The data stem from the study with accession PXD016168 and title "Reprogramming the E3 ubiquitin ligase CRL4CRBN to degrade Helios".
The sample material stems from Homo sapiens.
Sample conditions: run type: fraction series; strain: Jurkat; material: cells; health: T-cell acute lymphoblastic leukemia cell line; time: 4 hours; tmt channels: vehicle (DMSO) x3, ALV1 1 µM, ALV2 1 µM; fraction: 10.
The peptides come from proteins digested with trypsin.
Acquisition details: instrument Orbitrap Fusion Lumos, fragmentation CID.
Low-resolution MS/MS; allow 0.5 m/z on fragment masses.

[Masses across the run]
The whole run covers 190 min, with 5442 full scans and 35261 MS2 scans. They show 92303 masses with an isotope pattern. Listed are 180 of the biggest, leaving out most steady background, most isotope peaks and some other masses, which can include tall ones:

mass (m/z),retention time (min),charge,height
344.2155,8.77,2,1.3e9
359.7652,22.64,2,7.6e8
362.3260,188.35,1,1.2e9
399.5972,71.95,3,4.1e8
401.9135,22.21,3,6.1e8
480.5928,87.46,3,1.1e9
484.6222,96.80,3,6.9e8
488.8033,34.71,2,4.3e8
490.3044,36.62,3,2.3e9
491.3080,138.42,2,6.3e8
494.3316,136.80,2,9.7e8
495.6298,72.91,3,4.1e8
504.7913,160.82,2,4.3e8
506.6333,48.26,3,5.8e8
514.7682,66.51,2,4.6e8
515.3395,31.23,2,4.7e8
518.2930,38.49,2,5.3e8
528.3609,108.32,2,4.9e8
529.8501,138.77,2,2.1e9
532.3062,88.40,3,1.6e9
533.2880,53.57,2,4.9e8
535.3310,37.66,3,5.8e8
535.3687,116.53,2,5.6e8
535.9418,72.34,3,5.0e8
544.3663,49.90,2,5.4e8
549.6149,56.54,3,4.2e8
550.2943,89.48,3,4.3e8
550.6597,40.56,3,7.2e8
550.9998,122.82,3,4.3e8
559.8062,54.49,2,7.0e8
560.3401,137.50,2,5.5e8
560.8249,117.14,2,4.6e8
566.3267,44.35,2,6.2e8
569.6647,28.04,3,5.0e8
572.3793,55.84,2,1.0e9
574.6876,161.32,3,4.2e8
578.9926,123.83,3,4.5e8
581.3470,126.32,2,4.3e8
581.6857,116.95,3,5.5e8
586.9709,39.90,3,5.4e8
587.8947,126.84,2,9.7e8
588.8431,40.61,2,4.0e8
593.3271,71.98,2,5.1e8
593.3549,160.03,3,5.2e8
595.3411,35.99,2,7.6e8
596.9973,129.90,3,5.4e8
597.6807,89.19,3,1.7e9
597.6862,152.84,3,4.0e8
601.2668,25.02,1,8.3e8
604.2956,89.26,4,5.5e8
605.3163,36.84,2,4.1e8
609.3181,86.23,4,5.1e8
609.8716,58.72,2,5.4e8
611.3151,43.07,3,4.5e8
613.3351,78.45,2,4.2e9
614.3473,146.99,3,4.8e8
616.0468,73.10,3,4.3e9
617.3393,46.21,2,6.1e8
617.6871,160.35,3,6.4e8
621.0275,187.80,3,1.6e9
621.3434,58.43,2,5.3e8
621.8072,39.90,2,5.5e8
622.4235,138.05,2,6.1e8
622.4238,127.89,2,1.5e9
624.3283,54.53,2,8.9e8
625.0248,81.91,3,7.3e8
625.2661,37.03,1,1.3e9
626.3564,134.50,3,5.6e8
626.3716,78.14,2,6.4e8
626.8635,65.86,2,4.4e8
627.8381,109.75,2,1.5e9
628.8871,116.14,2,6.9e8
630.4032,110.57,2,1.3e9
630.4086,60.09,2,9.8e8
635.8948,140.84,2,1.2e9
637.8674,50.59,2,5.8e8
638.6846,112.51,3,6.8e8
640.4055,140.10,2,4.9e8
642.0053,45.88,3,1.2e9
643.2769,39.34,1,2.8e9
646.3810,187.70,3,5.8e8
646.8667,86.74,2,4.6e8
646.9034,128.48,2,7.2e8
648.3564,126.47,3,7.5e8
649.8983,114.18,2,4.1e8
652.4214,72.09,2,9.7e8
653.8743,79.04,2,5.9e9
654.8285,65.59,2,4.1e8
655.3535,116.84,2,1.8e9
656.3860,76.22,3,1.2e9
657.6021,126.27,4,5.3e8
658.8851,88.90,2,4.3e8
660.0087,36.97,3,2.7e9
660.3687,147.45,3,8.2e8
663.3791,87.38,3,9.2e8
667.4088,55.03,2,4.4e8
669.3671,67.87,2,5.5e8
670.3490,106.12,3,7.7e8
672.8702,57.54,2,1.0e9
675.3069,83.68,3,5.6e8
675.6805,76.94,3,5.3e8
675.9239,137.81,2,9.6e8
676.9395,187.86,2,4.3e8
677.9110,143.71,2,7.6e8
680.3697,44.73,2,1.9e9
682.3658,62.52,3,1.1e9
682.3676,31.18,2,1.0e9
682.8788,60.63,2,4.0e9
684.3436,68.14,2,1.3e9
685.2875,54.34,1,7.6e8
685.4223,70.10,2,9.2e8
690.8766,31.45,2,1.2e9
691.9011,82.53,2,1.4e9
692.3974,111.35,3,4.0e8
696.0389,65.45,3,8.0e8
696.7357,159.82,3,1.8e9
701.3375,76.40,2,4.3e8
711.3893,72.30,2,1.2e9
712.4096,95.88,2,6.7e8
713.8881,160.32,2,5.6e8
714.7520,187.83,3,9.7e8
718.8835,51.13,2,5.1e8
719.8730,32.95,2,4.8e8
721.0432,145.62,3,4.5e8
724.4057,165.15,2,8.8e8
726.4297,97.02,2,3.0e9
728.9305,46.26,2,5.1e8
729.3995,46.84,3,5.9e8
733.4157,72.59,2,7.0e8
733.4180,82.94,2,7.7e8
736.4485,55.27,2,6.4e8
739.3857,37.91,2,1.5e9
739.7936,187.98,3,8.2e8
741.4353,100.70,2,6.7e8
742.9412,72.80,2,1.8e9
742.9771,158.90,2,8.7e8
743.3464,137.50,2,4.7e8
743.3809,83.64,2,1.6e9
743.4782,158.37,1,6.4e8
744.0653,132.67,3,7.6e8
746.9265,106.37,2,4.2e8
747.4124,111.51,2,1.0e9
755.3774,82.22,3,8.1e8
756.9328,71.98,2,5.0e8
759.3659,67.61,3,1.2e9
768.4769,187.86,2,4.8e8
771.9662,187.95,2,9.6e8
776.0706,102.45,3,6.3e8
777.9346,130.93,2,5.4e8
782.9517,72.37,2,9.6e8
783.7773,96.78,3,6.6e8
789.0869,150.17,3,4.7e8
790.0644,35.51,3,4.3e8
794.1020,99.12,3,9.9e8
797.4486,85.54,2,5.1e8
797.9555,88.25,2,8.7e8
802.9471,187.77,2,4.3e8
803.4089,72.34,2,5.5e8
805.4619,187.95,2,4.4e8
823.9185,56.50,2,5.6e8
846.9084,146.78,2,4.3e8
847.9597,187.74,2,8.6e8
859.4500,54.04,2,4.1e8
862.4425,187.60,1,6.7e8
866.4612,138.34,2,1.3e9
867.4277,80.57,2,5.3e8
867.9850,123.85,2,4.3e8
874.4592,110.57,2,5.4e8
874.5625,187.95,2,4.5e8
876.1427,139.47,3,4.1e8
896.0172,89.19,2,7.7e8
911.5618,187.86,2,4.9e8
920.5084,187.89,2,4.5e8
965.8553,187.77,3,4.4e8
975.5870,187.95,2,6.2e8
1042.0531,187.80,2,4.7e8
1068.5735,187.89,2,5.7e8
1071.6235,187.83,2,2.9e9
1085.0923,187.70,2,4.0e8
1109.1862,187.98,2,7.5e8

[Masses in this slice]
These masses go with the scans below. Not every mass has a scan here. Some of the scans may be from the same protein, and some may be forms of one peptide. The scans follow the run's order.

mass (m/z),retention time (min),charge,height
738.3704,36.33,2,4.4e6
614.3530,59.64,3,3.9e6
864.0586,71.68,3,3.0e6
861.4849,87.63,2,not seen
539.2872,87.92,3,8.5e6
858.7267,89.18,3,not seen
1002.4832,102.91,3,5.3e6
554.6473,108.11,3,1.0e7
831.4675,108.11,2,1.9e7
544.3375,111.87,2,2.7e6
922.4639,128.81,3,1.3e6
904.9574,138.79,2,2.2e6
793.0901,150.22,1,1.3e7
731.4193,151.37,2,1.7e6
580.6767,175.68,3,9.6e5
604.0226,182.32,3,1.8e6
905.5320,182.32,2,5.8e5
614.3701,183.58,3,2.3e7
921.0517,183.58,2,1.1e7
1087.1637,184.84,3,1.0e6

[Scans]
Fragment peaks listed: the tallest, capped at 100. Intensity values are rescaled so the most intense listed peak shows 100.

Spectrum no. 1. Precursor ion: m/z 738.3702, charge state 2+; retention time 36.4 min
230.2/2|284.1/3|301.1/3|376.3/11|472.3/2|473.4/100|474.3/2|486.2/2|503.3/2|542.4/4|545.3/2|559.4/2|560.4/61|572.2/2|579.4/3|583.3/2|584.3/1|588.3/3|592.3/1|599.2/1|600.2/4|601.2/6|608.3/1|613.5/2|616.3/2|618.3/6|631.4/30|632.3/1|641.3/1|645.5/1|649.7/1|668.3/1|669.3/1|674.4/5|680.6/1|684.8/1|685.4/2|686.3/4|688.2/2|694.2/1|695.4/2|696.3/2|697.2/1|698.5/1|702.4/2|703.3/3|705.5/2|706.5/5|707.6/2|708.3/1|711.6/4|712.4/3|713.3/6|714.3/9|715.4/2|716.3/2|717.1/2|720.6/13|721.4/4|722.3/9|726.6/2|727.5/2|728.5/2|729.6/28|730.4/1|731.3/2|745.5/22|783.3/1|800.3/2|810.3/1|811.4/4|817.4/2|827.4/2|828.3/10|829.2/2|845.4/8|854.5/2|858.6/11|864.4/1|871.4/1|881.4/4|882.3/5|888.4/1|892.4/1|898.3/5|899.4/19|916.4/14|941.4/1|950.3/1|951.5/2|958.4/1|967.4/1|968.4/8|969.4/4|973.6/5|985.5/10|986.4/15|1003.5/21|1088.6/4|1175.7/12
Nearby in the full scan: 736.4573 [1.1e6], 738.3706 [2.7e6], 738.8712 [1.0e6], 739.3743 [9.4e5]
Matched peaks: y(2) 473.4 | y(3) 560.4 | y(4) 631.4 | prec-H2O++ 729.6 | y(5) 745.5 | b(9) 1003.5 | b(8)-NH3 899.4 | b(9)-NH3 986.4 | b(8) 916.4 | y(9) 1175.7 | y(1) 376.3 | y(6) 858.6 | b(9)-H2O 985.5 | b(7)-NH3 828.3 | b(6)-NH3 714.3 | b(7) 845.4 | b(5)-NH3 601.2 | b(5) 618.3 | b(6)-H2O 713.3 | y(7) 973.6 | b(8)-H2O 898.3 | y(8) 1088.6 | b(5)-H2O 600.2 | y(3)-H2O 542.4 | b(2) 301.1 | b(2)-NH3 284.1 | b(4)-NH3 486.2 | y(5)-NH3 728.5 | b(6)-NH3 isotope 715.4 | b(6) 731.3 | b(7)-H2O 827.4 | b(7)-NH3 isotope 829.2 | y(2) isotope 474.3 | y(4) isotope 632.3
Likeliest peptide: WNSDDLNASPK(tmt)
P(correct): 99%

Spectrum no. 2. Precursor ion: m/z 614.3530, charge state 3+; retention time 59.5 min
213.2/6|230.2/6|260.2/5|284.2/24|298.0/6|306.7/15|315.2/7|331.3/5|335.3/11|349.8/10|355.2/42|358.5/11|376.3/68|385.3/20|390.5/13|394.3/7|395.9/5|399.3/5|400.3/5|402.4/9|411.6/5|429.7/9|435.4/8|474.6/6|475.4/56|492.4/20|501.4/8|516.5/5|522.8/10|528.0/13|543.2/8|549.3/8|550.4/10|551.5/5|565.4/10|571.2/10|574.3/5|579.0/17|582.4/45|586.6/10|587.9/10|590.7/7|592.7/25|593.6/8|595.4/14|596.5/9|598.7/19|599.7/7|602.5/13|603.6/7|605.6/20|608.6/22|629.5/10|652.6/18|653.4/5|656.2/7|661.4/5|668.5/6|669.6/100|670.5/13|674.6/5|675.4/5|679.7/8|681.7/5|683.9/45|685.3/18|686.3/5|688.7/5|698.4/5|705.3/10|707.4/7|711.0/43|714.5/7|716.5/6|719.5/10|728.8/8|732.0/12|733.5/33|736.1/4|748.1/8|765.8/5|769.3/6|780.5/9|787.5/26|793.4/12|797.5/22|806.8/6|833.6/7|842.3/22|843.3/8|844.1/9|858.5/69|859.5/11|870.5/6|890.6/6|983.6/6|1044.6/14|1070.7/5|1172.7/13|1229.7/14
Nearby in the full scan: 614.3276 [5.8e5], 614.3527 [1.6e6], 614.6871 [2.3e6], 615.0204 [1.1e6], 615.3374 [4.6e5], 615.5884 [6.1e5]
Matched peaks: y(4) 669.6 | b(7) 858.5 | y(1) 376.3 | y(2) 475.4 | b(11)++ 683.9 | b(12)++ 733.5 | b(6) 787.5 | y(5) 797.5 | prec-H2O+++ 608.6 | b(6)-H2O++ 385.3 | y(6)++ 492.4 | y(3)++ 306.7 | y(3)-NH3 595.4 | b(10) 1229.7 | b(8) 1044.6 | b(9) 1172.7 | y(4) isotope 670.5 | y(7)++ 528.0 | y(4)++ 335.3 | b(7) isotope 859.5 | b(4) 629.5 | b(8)++ 522.8 | b(7)++ 429.7 | y(5)-NH3 780.5 | b(3) 501.4 | b(6)++ 394.3 | y(6) 983.6 | b(5) 716.5
Likeliest peptide: (tmt)-SALQSAAWQGHVK(tmt)
P(correct): 99%

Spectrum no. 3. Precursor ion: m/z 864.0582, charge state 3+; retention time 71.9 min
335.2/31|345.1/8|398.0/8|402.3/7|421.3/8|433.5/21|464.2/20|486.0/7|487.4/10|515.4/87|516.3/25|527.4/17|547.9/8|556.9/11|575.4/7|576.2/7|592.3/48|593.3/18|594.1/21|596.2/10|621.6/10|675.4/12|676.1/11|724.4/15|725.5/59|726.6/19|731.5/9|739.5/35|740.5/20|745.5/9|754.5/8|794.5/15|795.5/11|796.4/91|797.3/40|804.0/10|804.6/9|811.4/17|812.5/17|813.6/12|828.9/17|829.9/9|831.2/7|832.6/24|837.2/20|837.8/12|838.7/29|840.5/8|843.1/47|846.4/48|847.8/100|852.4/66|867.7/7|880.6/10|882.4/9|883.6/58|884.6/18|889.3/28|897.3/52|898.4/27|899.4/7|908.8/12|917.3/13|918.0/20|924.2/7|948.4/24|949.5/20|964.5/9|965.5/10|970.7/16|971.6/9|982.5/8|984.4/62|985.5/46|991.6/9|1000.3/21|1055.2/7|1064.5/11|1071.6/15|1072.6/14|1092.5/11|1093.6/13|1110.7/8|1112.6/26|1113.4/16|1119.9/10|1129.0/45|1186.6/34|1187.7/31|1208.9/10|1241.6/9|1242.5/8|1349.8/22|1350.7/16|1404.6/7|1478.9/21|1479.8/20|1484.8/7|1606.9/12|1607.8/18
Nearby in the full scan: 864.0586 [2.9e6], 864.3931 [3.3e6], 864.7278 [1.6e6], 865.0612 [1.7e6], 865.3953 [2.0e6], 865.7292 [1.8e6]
Matched peaks: b(14)++ 847.8 | y(6) 796.4 | b(3) 515.4 | y(8) 984.4 | b(5) 725.5 | b(7) 883.6 | y(7) 897.3 | y(4) 592.3 | y(8) isotope 985.5 | b(19)++ 1129.0 | y(6) isotope 797.3 | y(5) 739.5 | b(10) 1186.6 | y(2) 335.2 | b(10) isotope 1187.7 | b(14)-H2O++ 838.7 | y(7) isotope 898.4 | y(9) 1112.6 | b(3) isotope 516.3 | b(11) 1349.8 | b(10)++ 594.1 | b(17)++ 1000.3 | b(12) 1478.9 | y(5) isotope 740.5 | y(3) 464.2 | b(12) isotope 1479.8 | b(5) isotope 726.6 | b(7) isotope 884.6 | y(4) isotope 593.3 | b(11) isotope 1350.7 | y(9) isotope 1113.4 | b(8) 970.7 | b(6)-H2O 794.5 | b(9) 1071.6 | b(11)++ 675.4 | b(13) 1606.9 | y(9)++ 556.9 | b(20)++ 1208.9 | y(10)++ 621.6 | a(3) 487.4 | b(13)++ 804.0 | b(8) isotope 971.6 | y(10) 1241.6 | y(10) isotope 1242.5 | b(1) 345.1 | y(11) 1404.6 | b(18)-H2O++ 1055.2 | y(4)-NH3 575.4 | b(8)++ 486.0 | b(2) 402.3
Likeliest peptide: (tmt)-DGLPLSASTDYEQSTGM(ox)QEC(cam)R
P(correct): 99%

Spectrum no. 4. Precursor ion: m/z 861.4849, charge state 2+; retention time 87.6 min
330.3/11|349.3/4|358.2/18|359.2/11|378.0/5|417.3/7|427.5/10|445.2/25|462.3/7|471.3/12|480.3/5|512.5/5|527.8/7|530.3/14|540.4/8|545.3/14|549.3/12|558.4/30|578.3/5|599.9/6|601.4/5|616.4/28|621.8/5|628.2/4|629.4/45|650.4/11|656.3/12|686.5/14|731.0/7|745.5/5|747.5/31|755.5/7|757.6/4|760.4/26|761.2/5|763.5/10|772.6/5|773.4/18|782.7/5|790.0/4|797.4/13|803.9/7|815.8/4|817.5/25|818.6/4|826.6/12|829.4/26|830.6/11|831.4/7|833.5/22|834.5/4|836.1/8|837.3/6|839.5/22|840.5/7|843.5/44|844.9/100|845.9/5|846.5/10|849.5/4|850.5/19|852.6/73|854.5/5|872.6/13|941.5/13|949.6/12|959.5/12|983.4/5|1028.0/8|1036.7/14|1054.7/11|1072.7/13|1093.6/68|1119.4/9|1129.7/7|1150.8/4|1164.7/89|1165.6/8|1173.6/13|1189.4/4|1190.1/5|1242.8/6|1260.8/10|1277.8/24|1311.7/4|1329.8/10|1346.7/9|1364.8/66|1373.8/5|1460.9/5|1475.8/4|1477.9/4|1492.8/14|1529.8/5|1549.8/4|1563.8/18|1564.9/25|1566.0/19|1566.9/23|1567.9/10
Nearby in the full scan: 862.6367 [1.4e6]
Matched peaks: y(12) 1164.7 | prec-H2O++ 852.6 | y(11) 1093.6 | y(14) 1364.8 | b(4) 629.4 | b(3) 558.4 | b(2) or y(4)-NH3 445.2 | y(13) 1277.8 | y(8)-NH3 833.5 | y(8) 850.5 | b(1) 358.2 | b(6) 773.4 | y(10) 1036.7 | a(3) 530.3 | b(5) 686.5 | b(7) 872.6 | b(8)-H2O 941.5 | b(10) 1173.6 | b(9) 1072.7 | y(5) 549.3 | y(9) 949.6 | b(8) 959.5 | y(6) 650.4 | b(9)-H2O 1054.7 | a(1) 330.3 | b(11) 1260.8 | y(7) 763.5 | b(3)-H2O 540.4 | y(12) isotope 1165.6 | y(4) 462.3 | b(6)-H2O 755.5 | a(2) 417.3 | b(11)-H2O 1242.8 | b(7)-H2O 854.5 | a(4) 601.4 | b(13) 1460.9 | b(12) 1373.8 | b(14)-H2O 1529.8 | y(8)-NH3 isotope 834.5 | y(3) 349.3
Likeliest peptide: (tmt)-QSIAGSVSITSLSSR
P(correct): 99%

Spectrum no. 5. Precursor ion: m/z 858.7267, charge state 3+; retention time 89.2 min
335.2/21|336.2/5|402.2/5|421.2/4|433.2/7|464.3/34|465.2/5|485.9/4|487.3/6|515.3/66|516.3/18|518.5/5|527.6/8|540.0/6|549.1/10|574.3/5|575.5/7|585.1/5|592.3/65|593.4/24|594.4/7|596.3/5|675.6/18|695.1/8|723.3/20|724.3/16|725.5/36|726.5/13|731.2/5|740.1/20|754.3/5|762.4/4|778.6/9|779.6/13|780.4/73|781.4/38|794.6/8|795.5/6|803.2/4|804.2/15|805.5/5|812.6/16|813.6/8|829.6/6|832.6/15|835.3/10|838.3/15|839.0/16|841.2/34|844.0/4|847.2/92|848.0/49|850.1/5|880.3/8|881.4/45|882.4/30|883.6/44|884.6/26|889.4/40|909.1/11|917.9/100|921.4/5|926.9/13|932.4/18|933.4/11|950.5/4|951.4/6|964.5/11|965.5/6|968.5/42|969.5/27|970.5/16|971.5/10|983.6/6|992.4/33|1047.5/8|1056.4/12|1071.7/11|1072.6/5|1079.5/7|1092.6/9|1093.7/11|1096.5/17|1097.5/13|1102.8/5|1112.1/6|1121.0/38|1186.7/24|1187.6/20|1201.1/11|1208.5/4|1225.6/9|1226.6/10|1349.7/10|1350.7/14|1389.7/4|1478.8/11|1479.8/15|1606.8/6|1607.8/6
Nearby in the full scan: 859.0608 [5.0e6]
Relative to scan 3, the neutral mass is about 15.99 Da lighter. Recurring here: that scan's b(11), b(11)++, b(12), b(13), b(13)++, y(2), y(3) and y(4). Moved by the same mass, divided by the ion's charge: scan 3's b(17)++ to 992.4, b(19)++ to 1121.0, y(5) to 723.3, y(6) to 780.4, y(7) to 881.4.
Matched peaks: b(14)++ 847.2 | y(6) 780.4 | b(3) 515.3 | y(4) 592.3 | y(7) 881.4 | b(7) 883.6 | y(8) 968.5 | b(19)++ 1121.0 | y(6) isotope 781.4 | b(5) 725.5 | y(3) 464.3 | b(17)++ 992.4 | y(7) isotope 882.4 | y(8) isotope 969.5 | b(7) isotope 884.6 | b(10) 1186.7 | y(4) isotope 593.4 | y(2) 335.2 | b(10) isotope 1187.6 | b(12)++ 740.1 | y(5) 723.3 | b(3) isotope 516.3 | b(11)++ 675.6 | y(9) 1096.5 | b(6) 812.6 | b(13)++ 804.2 | b(5) isotope 726.5 | y(9) isotope 1097.5 | b(16)++ 926.9 | b(18)++ 1056.4 | b(9) 1071.7 | b(12) 1478.8 | y(9)++ 549.1 | b(11) 1349.7 | y(10) 1225.6 | b(6) isotope 813.6 | y(11)++ 695.1 | y(9)-NH3 1079.5 | b(13) isotope 1607.8 | y(8)-NH3 951.4 | a(3) 487.3 | b(13) 1606.8 | y(3) isotope 465.2 | b(9) isotope 1072.6 | y(4)-H2O 574.3 | b(2) 402.2 | y(10)-NH3 1208.5 | y(8)-H2O 950.5 | y(13)++ 803.2 | y(6)-H2O 762.4
Likeliest peptide: (tmt)-DGLPLSASTDYEQSTGMQEC(cam)R
P(correct): 99%

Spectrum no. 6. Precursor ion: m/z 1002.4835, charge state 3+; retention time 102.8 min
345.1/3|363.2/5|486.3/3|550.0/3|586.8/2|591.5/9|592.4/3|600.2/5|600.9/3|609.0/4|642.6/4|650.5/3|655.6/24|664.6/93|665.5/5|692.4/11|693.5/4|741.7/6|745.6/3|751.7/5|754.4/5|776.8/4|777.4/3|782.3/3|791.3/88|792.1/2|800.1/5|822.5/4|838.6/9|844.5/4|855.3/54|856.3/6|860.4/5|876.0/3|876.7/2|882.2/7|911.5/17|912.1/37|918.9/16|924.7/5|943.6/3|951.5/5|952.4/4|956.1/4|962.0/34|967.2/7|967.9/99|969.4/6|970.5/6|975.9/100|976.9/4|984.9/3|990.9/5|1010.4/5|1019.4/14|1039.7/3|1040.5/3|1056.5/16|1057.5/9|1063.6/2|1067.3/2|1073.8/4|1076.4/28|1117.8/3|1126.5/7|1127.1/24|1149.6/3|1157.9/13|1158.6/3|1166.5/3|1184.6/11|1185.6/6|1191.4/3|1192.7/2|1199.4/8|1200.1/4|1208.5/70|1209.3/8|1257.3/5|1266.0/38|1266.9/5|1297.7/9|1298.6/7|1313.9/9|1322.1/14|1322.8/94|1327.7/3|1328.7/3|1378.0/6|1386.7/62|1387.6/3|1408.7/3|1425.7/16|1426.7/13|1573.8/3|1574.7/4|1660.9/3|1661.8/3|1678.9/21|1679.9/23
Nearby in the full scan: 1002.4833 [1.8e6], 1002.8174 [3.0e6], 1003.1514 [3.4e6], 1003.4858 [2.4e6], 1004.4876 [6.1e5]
Matched peaks: b(16)++ 975.9 | b(10)++ 664.6 | b(13)++ 791.3 | b(20)++ 1208.5 | y(7) or b(14)++ 855.3 | b(21)++ 1266.0 | b(18)++ 1076.4 | b(10)-H2O++ 655.6 | y(15) isotope 1679.9 | y(15) 1678.9 | b(15)++ 911.5 | y(9) 1056.5 | y(12) 1425.7 | b(22)++ 1322.1 | b(17)++ 1019.4 | y(12) isotope 1426.7 | y(21)++ 1157.9 | b(4) 692.4 | y(10) 1184.6 | y(5) or b(9)-H2O++ 591.5 | y(11) 1297.7 | y(9) isotope 1057.5 | y(11) isotope 1298.6 | y(8) 969.4 | y(10) isotope 1185.6 | b(6) 860.4 | y(3) 363.2 | y(6) 754.4 | y(8)-H2O 951.5 | b(4) isotope 693.5 | y(19)++ 1073.8 | b(10) isotope 1328.7 | y(15)-NH3 1661.8 | b(10) 1327.7 | y(12)-NH3 1408.7 | y(10)-H2O 1166.5 | y(15)-H2O 1660.9
Likeliest peptide: (tmt)-FEGEPATHTQPGVQLQSNTYDLQES
P(correct): 99%

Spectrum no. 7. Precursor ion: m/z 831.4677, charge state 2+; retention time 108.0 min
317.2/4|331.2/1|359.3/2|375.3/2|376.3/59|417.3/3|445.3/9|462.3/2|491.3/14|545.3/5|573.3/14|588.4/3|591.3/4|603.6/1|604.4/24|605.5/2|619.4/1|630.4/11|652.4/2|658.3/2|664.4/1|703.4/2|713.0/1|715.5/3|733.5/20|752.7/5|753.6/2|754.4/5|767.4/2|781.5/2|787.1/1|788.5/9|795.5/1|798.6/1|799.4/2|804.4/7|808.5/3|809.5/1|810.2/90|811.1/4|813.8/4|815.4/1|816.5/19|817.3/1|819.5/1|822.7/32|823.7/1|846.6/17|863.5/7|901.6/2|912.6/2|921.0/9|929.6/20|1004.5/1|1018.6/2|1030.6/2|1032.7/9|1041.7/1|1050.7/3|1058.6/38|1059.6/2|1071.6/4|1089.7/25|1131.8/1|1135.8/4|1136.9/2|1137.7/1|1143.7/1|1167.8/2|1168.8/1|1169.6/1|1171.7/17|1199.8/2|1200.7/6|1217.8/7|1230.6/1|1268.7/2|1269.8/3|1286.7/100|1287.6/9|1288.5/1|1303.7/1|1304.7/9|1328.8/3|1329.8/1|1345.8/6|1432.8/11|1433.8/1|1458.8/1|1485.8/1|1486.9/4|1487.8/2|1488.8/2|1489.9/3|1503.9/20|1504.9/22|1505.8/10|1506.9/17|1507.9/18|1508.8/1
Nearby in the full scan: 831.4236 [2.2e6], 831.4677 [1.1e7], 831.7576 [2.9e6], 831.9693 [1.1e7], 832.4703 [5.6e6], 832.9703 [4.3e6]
Matched peaks: b(9) 1286.7 | y(1) 376.3 | b(7) 1058.6 | prec-H2O++ 822.7 | y(7) 1089.7 | y(3) 604.4 | b(6) 929.6 | y(4) 733.5 | b(5) 816.5 | y(5) 846.6 | b(8) 1171.7 | y(2) 491.3 | b(3) 573.3 | b(4) 630.4 | a(5) 788.5 | y(6) 1032.7 | b(2) 445.3 | b(9) isotope 1287.6 | y(8) 1217.8 | y(9) 1345.8 | y(8)-NH3 1200.7 | y(7)-H2O 1071.6 | b(1) 317.2 | y(4)-H2O 715.5 | y(9)-NH3 1328.8 | b(9)-NH3 1269.8 | a(2) 417.3 | b(9)-H2O 1268.7 | b(5)-NH3 799.4 | b(7) isotope 1059.6 | y(8)-H2O 1199.8 | y(1)-NH3 359.3 | a(6) 901.6 | y(3) isotope 605.5 | y(9)-NH3 isotope 1329.8 | b(5) isotope 817.3
Likeliest peptide: (tmt)-SQQGWLEIDK(tmt)
P(correct): 99%

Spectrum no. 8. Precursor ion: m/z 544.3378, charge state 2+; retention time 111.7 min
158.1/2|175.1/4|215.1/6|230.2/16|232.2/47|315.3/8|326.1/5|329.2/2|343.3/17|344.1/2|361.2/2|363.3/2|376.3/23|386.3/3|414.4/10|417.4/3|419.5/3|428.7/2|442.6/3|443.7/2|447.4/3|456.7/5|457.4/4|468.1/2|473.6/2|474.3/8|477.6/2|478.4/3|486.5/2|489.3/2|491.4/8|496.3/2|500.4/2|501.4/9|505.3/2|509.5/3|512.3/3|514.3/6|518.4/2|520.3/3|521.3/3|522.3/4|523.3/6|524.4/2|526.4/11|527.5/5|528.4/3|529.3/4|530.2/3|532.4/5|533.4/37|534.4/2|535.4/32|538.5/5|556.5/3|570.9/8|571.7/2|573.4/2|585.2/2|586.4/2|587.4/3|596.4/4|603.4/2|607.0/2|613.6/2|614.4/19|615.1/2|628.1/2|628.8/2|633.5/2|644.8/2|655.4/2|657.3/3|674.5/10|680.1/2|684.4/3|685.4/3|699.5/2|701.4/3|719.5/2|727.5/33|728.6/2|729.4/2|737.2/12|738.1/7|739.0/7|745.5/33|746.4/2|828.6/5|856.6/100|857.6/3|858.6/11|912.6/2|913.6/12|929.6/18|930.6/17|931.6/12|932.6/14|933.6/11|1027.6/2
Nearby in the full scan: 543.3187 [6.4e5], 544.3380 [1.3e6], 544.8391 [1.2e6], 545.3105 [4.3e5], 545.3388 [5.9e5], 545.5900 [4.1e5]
Matched peaks: b(6) 856.6 | y(2) 232.2 | y(7) 745.5 | b(5) 727.5 | prec-H2O++ 535.4 | b(4) 614.4 | b(1) 343.3 | b(7) 913.6 | b(2) 414.4 | y(6) 674.5 | b(3) 501.4 | y(4) 474.3 | a(1) 315.3 | y(2)-NH3 215.1 | a(6) 828.6 | y(1) 175.1 | b(4)-H2O 596.4 | y(5) 587.4 | a(2) 386.3 | b(6) isotope 857.6 | y(7) isotope 746.4 | b(5) isotope 728.6 | y(1)-NH3 158.1 | y(3) 361.2
Likeliest peptide: (tmt)-LASLLEGR
P(correct): 99%

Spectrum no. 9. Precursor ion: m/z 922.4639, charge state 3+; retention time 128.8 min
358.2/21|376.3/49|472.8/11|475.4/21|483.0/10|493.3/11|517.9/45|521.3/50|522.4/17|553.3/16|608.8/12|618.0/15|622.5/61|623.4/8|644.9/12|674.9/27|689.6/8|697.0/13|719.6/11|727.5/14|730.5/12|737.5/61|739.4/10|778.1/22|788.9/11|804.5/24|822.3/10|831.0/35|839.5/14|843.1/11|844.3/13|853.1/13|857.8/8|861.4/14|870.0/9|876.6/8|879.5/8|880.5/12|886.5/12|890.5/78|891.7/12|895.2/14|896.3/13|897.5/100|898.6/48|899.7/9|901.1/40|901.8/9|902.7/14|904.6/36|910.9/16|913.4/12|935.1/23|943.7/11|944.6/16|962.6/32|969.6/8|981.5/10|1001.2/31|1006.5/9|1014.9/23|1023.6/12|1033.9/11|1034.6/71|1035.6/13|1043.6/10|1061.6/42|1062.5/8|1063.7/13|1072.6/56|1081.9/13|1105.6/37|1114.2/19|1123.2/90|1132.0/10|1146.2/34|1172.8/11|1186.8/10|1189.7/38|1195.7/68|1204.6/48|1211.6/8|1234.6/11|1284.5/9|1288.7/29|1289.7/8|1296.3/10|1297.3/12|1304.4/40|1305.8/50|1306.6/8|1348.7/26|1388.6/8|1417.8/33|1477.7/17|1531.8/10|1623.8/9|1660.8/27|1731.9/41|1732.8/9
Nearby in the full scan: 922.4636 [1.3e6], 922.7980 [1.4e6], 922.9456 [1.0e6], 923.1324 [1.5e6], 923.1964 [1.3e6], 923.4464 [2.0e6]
Matched peaks: y(5) 897.5 | y(17)++ 1123.2 | y(6) 1034.6 | b(18)++ 1195.7 | y(3) 622.5 | y(4) 737.5 | b(16)++ 1072.6 | b(2) 521.3 | y(1) 376.3 | y(5) isotope 898.6 | y(18)++ 1204.6 | y(6)++ 517.9 | b(7) 1061.6 | b(13) 1731.9 | b(8) 1189.7 | y(7) 1105.6 | b(12)++ 831.0 | b(17)++ 1146.2 | b(10) 1417.8 | b(6) 962.6 | b(9) 1288.7 | b(12) 1660.8 | y(9)++ 674.9 | y(9) 1348.7 | b(4) 804.5 | b(15)++ 1014.9 | b(14)++ 935.1 | b(1) or y(1)-H2O 358.2 | y(2) 475.4 | y(17)-H2O++ 1114.2 | b(2) isotope 522.4 | y(10) 1477.7 | y(7)++ 553.3 | y(8)++ 618.0 | b(5) 861.4 | y(13)++ 902.7 | y(12)++ 853.1 | b(16)-H2O++ 1063.7 | y(6) isotope 1035.6 | y(5)-NH3 880.5 | b(9)++ 644.9 | a(2) or y(10)+++ 493.3 | y(8) 1234.6 | y(11)++ 788.9 | y(10)++ 739.4 | b(11) 1531.8 | b(18)-H2O++ 1186.8 | y(15)++ 981.5 | b(7)-H2O 1043.6 | b(13) isotope 1732.8 | b(7) isotope 1062.5 | y(5)-H2O 879.5 | b(9) isotope 1289.7 | y(3) isotope 623.4
Likeliest peptide: (tmt)-QYPWGTVQVENEAHC(cam)DFVK(tmt)
P(correct): 99%

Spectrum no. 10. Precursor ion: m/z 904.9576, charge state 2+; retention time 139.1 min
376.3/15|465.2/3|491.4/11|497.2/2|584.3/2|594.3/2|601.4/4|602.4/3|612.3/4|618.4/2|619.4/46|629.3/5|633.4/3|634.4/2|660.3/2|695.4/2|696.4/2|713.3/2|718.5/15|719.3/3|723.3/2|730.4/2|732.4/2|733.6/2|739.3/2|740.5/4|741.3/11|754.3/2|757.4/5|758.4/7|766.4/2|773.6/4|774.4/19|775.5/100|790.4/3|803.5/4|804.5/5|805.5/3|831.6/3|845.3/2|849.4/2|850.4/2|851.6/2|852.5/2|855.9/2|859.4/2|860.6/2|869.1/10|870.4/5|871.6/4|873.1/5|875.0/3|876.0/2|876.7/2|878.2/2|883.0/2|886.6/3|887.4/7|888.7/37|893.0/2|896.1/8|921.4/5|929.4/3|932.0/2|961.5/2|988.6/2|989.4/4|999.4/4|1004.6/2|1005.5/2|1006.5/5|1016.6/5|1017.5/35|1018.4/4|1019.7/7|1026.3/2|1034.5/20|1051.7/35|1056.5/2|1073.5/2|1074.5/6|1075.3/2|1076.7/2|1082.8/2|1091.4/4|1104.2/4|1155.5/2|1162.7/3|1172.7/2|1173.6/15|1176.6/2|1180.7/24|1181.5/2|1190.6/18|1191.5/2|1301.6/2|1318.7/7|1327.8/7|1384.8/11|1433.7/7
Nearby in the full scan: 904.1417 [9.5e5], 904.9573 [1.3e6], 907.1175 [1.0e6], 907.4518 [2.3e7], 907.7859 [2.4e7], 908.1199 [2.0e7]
Matched peaks: y(5) 775.5 | y(3) 619.4 | y(6) 888.7 | b(8)-NH3 1017.5 | y(7) 1051.7 | y(8) 1180.7 | b(8) 1034.5 | y(11)++ 774.4 | b(10) 1190.6 | b(10)-NH3 1173.6 | y(4) 718.5 | y(1) 376.3 | y(2) 491.4 | y(10) 1384.8 | b(6)-NH3 741.3 | prec-H2O++ 896.1 | b(6) 758.4 | b(11) 1318.7 | b(12) 1433.7 | y(9) 1327.8 | b(9)-NH3 1074.5 | b(7) 921.4 | b(8)-H2O 1016.6 | b(5) 629.3 | b(9) 1091.4 | b(5)-NH3 612.3 | b(8)-NH3 isotope 1018.4 | b(4)-NH3 465.2 | y(4) isotope 719.3 | b(11)-NH3 1301.6 | b(10)-H2O 1172.7 | b(9)-NH3 isotope 1075.3 | b(9)-H2O 1073.5 | y(8) isotope 1181.5 | b(10) isotope 1191.5
Likeliest peptide: FNYGFEYLGVQDK(tmt)
P(correct): 99%

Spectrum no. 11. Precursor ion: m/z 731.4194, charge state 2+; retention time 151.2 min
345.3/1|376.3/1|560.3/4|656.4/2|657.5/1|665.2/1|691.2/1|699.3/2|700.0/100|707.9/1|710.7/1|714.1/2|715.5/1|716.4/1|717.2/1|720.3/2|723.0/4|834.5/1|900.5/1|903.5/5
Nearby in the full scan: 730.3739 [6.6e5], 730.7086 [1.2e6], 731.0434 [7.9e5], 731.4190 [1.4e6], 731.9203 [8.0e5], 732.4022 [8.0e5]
Matched peaks: no assignments
Likeliest peptide: (tmt)-DLSLLQIQM(ox)R
P(correct): 60%
Runners-up: something else, 40%

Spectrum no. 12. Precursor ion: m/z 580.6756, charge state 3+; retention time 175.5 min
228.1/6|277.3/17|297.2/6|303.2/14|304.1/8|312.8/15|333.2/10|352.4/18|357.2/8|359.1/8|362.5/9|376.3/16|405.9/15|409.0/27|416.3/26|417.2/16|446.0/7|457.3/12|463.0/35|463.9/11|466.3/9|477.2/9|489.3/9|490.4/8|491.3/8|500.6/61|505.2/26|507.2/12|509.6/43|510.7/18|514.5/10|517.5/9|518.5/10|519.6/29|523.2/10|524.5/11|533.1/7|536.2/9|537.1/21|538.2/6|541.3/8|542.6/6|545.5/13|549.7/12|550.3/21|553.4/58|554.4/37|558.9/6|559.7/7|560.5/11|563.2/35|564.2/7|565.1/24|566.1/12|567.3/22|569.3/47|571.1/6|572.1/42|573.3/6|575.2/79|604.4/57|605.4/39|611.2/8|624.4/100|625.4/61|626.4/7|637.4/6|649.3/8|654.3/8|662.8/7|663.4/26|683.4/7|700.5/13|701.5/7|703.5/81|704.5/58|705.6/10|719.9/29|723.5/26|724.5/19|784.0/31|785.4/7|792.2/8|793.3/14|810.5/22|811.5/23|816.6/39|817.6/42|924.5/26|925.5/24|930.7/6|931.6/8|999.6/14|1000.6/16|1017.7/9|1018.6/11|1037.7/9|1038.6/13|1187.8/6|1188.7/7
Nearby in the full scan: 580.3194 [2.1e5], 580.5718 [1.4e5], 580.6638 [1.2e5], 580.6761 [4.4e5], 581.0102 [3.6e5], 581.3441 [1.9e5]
Matched peaks: y(5) 624.4 | b(4) 703.5 | b(7)-H2O++ 500.6 | y(4) 553.4 | b(3) 604.4 | b(7)++ 509.6 | b(5) 816.6 | y(8)++ 463.0 | y(9)++ 519.6 | y(3) 416.3 | y(6) 723.5 | y(8) 924.5 | y(7) 810.5 | y(4)++ 277.3 | y(7)++ 405.9 | y(5)++ 312.8 | b(7)-H2O 999.6 | y(2) 303.2 | b(2) 457.3 | y(6)++ 362.5 | y(9) 1037.7 | b(7) 1017.7 | b(6) 930.7 | b(8)++ 558.9 | b(9) 1187.8
Likeliest peptide: (tmt)-INFVLNSVAHLQR
P(correct): 99%

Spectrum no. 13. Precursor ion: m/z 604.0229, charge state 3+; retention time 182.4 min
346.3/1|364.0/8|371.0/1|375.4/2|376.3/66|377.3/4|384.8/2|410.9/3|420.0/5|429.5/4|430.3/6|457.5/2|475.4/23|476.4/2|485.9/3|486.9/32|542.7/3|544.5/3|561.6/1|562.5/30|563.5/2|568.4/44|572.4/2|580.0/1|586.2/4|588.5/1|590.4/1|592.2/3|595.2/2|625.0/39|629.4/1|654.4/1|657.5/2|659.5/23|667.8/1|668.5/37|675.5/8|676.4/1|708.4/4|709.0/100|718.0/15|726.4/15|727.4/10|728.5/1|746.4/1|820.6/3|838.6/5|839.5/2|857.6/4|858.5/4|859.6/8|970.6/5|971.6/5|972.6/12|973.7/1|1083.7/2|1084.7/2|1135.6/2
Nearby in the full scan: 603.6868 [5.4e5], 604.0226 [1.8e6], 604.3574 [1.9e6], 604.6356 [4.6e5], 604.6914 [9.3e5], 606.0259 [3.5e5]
Matched peaks: b(11)-H2O++ 709.0 | y(1) 376.3 | b(8)++ or b(4)-H2O 568.4 | b(9)++ 625.0 | b(10)++ 668.5 | b(7)++ 486.9 | y(3) 562.5 | y(2) 475.4 | b(10)-H2O++ 659.5 | b(11)++ 718.0 | b(7) 972.6 | y(4) 675.5 | b(6) 859.6 | b(6)++ 430.3 | y(5) 838.6 | y(5)++ 420.0 | y(1) isotope 377.3 | y(3)-H2O 544.5 | y(5)-H2O 820.6 | y(3) isotope 563.5 | b(8) 1135.6 | y(5) isotope 839.5 | b(7) isotope 973.7 | y(4) isotope 676.4
Likeliest peptide: (tmt)-VADAC(cam)LIYLSVK(tmt)
P(correct): 99%

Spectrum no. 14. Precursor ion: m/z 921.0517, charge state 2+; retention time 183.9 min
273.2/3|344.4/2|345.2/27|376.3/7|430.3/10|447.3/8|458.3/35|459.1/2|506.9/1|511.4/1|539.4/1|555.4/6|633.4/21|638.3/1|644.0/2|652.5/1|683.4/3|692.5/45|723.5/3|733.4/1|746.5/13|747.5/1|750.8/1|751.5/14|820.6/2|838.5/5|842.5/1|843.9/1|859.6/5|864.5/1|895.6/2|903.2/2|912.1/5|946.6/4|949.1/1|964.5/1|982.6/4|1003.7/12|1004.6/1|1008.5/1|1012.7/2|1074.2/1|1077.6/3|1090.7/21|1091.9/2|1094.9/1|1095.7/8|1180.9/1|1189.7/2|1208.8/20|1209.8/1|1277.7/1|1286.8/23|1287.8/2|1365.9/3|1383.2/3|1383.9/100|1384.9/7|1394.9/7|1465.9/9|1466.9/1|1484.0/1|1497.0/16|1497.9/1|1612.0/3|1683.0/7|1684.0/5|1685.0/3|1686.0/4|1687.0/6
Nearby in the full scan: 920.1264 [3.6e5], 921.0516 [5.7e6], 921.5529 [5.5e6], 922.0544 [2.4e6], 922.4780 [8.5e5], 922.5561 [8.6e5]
Matched peaks: y(11) 1383.9 | y(11)++ 692.5 | b(2) 458.3 | b(1) 345.2 | y(10) 1286.8 | y(3) 633.4 | y(8) 1090.7 | b(10) 1208.8 | y(12) 1497.0 | b(5) 751.5 | y(4) 746.5 | y(7) 1003.7 | a(2) or y(2)-NH3 430.3 | b(12) 1465.9 | b(9) 1095.7 | y(2) 447.3 | b(11) 1394.9 | y(1) 376.3 | y(11) isotope 1384.9 | b(3) 555.4 | b(6) 838.5 | prec-H2O++ 912.1 | y(5) 859.6 | b(8) 982.6 | y(6) 946.6 | y(11)-H2O 1365.9 | a(5) 723.5 | y(11)-H2O++ 683.4 | b(9)-H2O 1077.6 | y(9) 1189.7 | b(6)-H2O 820.6 | y(8) isotope 1091.9 | b(7) 895.6 | y(10) isotope 1287.8 | y(12) isotope 1497.9 | y(4) isotope 747.5 | y(7) isotope 1004.6 | b(4) 652.5 | b(10) isotope 1209.8 | b(12) isotope 1466.9
Likeliest peptide: (tmt)-DLPPVSGSIIWAK(tmt)
P(correct): 99%

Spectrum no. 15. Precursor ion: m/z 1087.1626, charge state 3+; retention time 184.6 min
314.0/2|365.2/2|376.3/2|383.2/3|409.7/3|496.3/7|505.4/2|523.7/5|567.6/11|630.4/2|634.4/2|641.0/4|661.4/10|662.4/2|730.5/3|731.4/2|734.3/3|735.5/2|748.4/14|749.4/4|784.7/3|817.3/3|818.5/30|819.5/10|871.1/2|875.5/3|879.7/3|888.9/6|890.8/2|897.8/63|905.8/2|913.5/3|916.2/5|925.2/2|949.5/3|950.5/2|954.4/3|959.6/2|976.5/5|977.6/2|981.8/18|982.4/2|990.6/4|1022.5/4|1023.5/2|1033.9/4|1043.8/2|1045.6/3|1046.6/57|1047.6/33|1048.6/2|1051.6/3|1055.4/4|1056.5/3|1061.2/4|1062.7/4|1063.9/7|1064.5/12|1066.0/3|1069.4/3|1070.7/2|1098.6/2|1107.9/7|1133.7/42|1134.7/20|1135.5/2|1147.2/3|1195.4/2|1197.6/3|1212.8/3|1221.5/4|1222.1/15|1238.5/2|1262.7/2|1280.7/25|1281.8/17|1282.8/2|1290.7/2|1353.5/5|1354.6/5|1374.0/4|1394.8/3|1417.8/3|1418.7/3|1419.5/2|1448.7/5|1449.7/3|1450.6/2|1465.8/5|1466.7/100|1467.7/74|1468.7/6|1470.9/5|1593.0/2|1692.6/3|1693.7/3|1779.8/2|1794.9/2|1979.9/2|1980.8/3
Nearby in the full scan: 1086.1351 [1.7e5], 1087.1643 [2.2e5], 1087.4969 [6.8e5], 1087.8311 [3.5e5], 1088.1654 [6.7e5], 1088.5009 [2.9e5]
Matched peaks: b(10) 1466.7 | b(10) isotope 1467.7 | y(14)++ 897.8 | y(7) 1046.6 | y(8) 1133.7 | y(7) isotope 1047.6 | y(5) 818.5 | y(9) 1280.7 | y(8) isotope 1134.7 | b(15)-H2O++ 981.8 | y(9) isotope 1281.8 | y(8)++ 567.6 | y(5) isotope 819.5 | b(10)-H2O 1448.7 | b(9) isotope 1354.6 | b(9) 1353.5 | b(6) 1022.5 | b(15)++ 990.6 | y(9)++ 641.0 | b(12) 1692.6 | y(6) 949.5 | b(12) isotope 1693.7 | b(5) 875.5 | b(15) isotope 1980.8 | y(12)++ 784.7 | b(8) 1238.5 | y(2) 505.4 | b(17)-H2O++ 1098.6 | b(6) isotope 1023.5 | y(9)-H2O 1262.7 | y(6) isotope 950.5 | y(3) 634.4 | b(15) 1979.9 | y(1) 376.3 | b(13) 1779.8
Likeliest peptide: (tmt)-WDNDDM(ox)TDDIPESSLFSPMPSEEK(tmt)
P(correct): 99%

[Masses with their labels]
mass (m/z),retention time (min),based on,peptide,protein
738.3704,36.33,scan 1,WNSDDLNASPK(tmt),TTI1
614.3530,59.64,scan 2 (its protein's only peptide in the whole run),(tmt)-SALQSAAWQGHVK(tmt),ANKRD50 (rests on one peptide)
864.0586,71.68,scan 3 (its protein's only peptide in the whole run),(tmt)-DGLPLSASTDYEQSTGM(ox)QEC(cam)R,SEC22A (rests on one peptide)
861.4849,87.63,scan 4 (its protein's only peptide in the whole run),(tmt)-QSIAGSVSITSLSSR,Uncharacterized protein FLJ45252 (Q6ZSR9) (rests on one peptide)
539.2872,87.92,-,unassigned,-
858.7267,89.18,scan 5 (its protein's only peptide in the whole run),(tmt)-DGLPLSASTDYEQSTGMQEC(cam)R,SEC22A (rests on one peptide)
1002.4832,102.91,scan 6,(tmt)-FEGEPATHTQPGVQLQSNTYDLQES,SEPTIN6
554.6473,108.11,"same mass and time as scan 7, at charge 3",(tmt)-SQQGWLEIDK(tmt),TAMM41
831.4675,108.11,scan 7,(tmt)-SQQGWLEIDK(tmt),TAMM41
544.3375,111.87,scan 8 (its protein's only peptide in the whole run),(tmt)-LASLLEGR,SHANK3 (rests on one peptide)
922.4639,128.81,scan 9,(tmt)-QYPWGTVQVENEAHC(cam)DFVK(tmt),SEPTIN6
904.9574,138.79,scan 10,FNYGFEYLGVQDK(tmt),DYNC1H1
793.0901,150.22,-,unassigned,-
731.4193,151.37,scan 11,(tmt)-DLSLLQIQM(ox)R (uncertain),"NAA15 (or a close relative), if the peptide is right"
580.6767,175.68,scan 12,(tmt)-INFVLNSVAHLQR,TTI1
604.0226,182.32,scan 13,(tmt)-VADAC(cam)LIYLSVK(tmt),TTI1
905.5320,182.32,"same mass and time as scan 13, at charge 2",(tmt)-VADAC(cam)LIYLSVK(tmt),TTI1
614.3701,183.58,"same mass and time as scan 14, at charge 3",(tmt)-DLPPVSGSIIWAK(tmt),DYNC1H1
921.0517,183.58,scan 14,(tmt)-DLPPVSGSIIWAK(tmt),DYNC1H1
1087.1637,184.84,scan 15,(tmt)-WDNDDM(ox)TDDIPESSLFSPMPSEEK(tmt),ANLN

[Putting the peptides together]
- Scans 1, 12 and 13: 3 peptides of TELO2-interacting protein 1 homolog (TTI1, O43156). These scans cover residues 415-427, 451-461 and 1007-1018 of its 1089 residues.
- Scans 6 and 9: 2 peptides of Septin-6 (SEPTIN6, Q14141). These scans cover residues 67-91 and 255-273 of its 434 residues.
- Scans 10 and 14: 2 peptides of Cytoplasmic dynein 1 heavy chain 1 (DYNC1H1, Q14204). These scans cover residues 640-652 and 1866-1878 of its 4646 residues.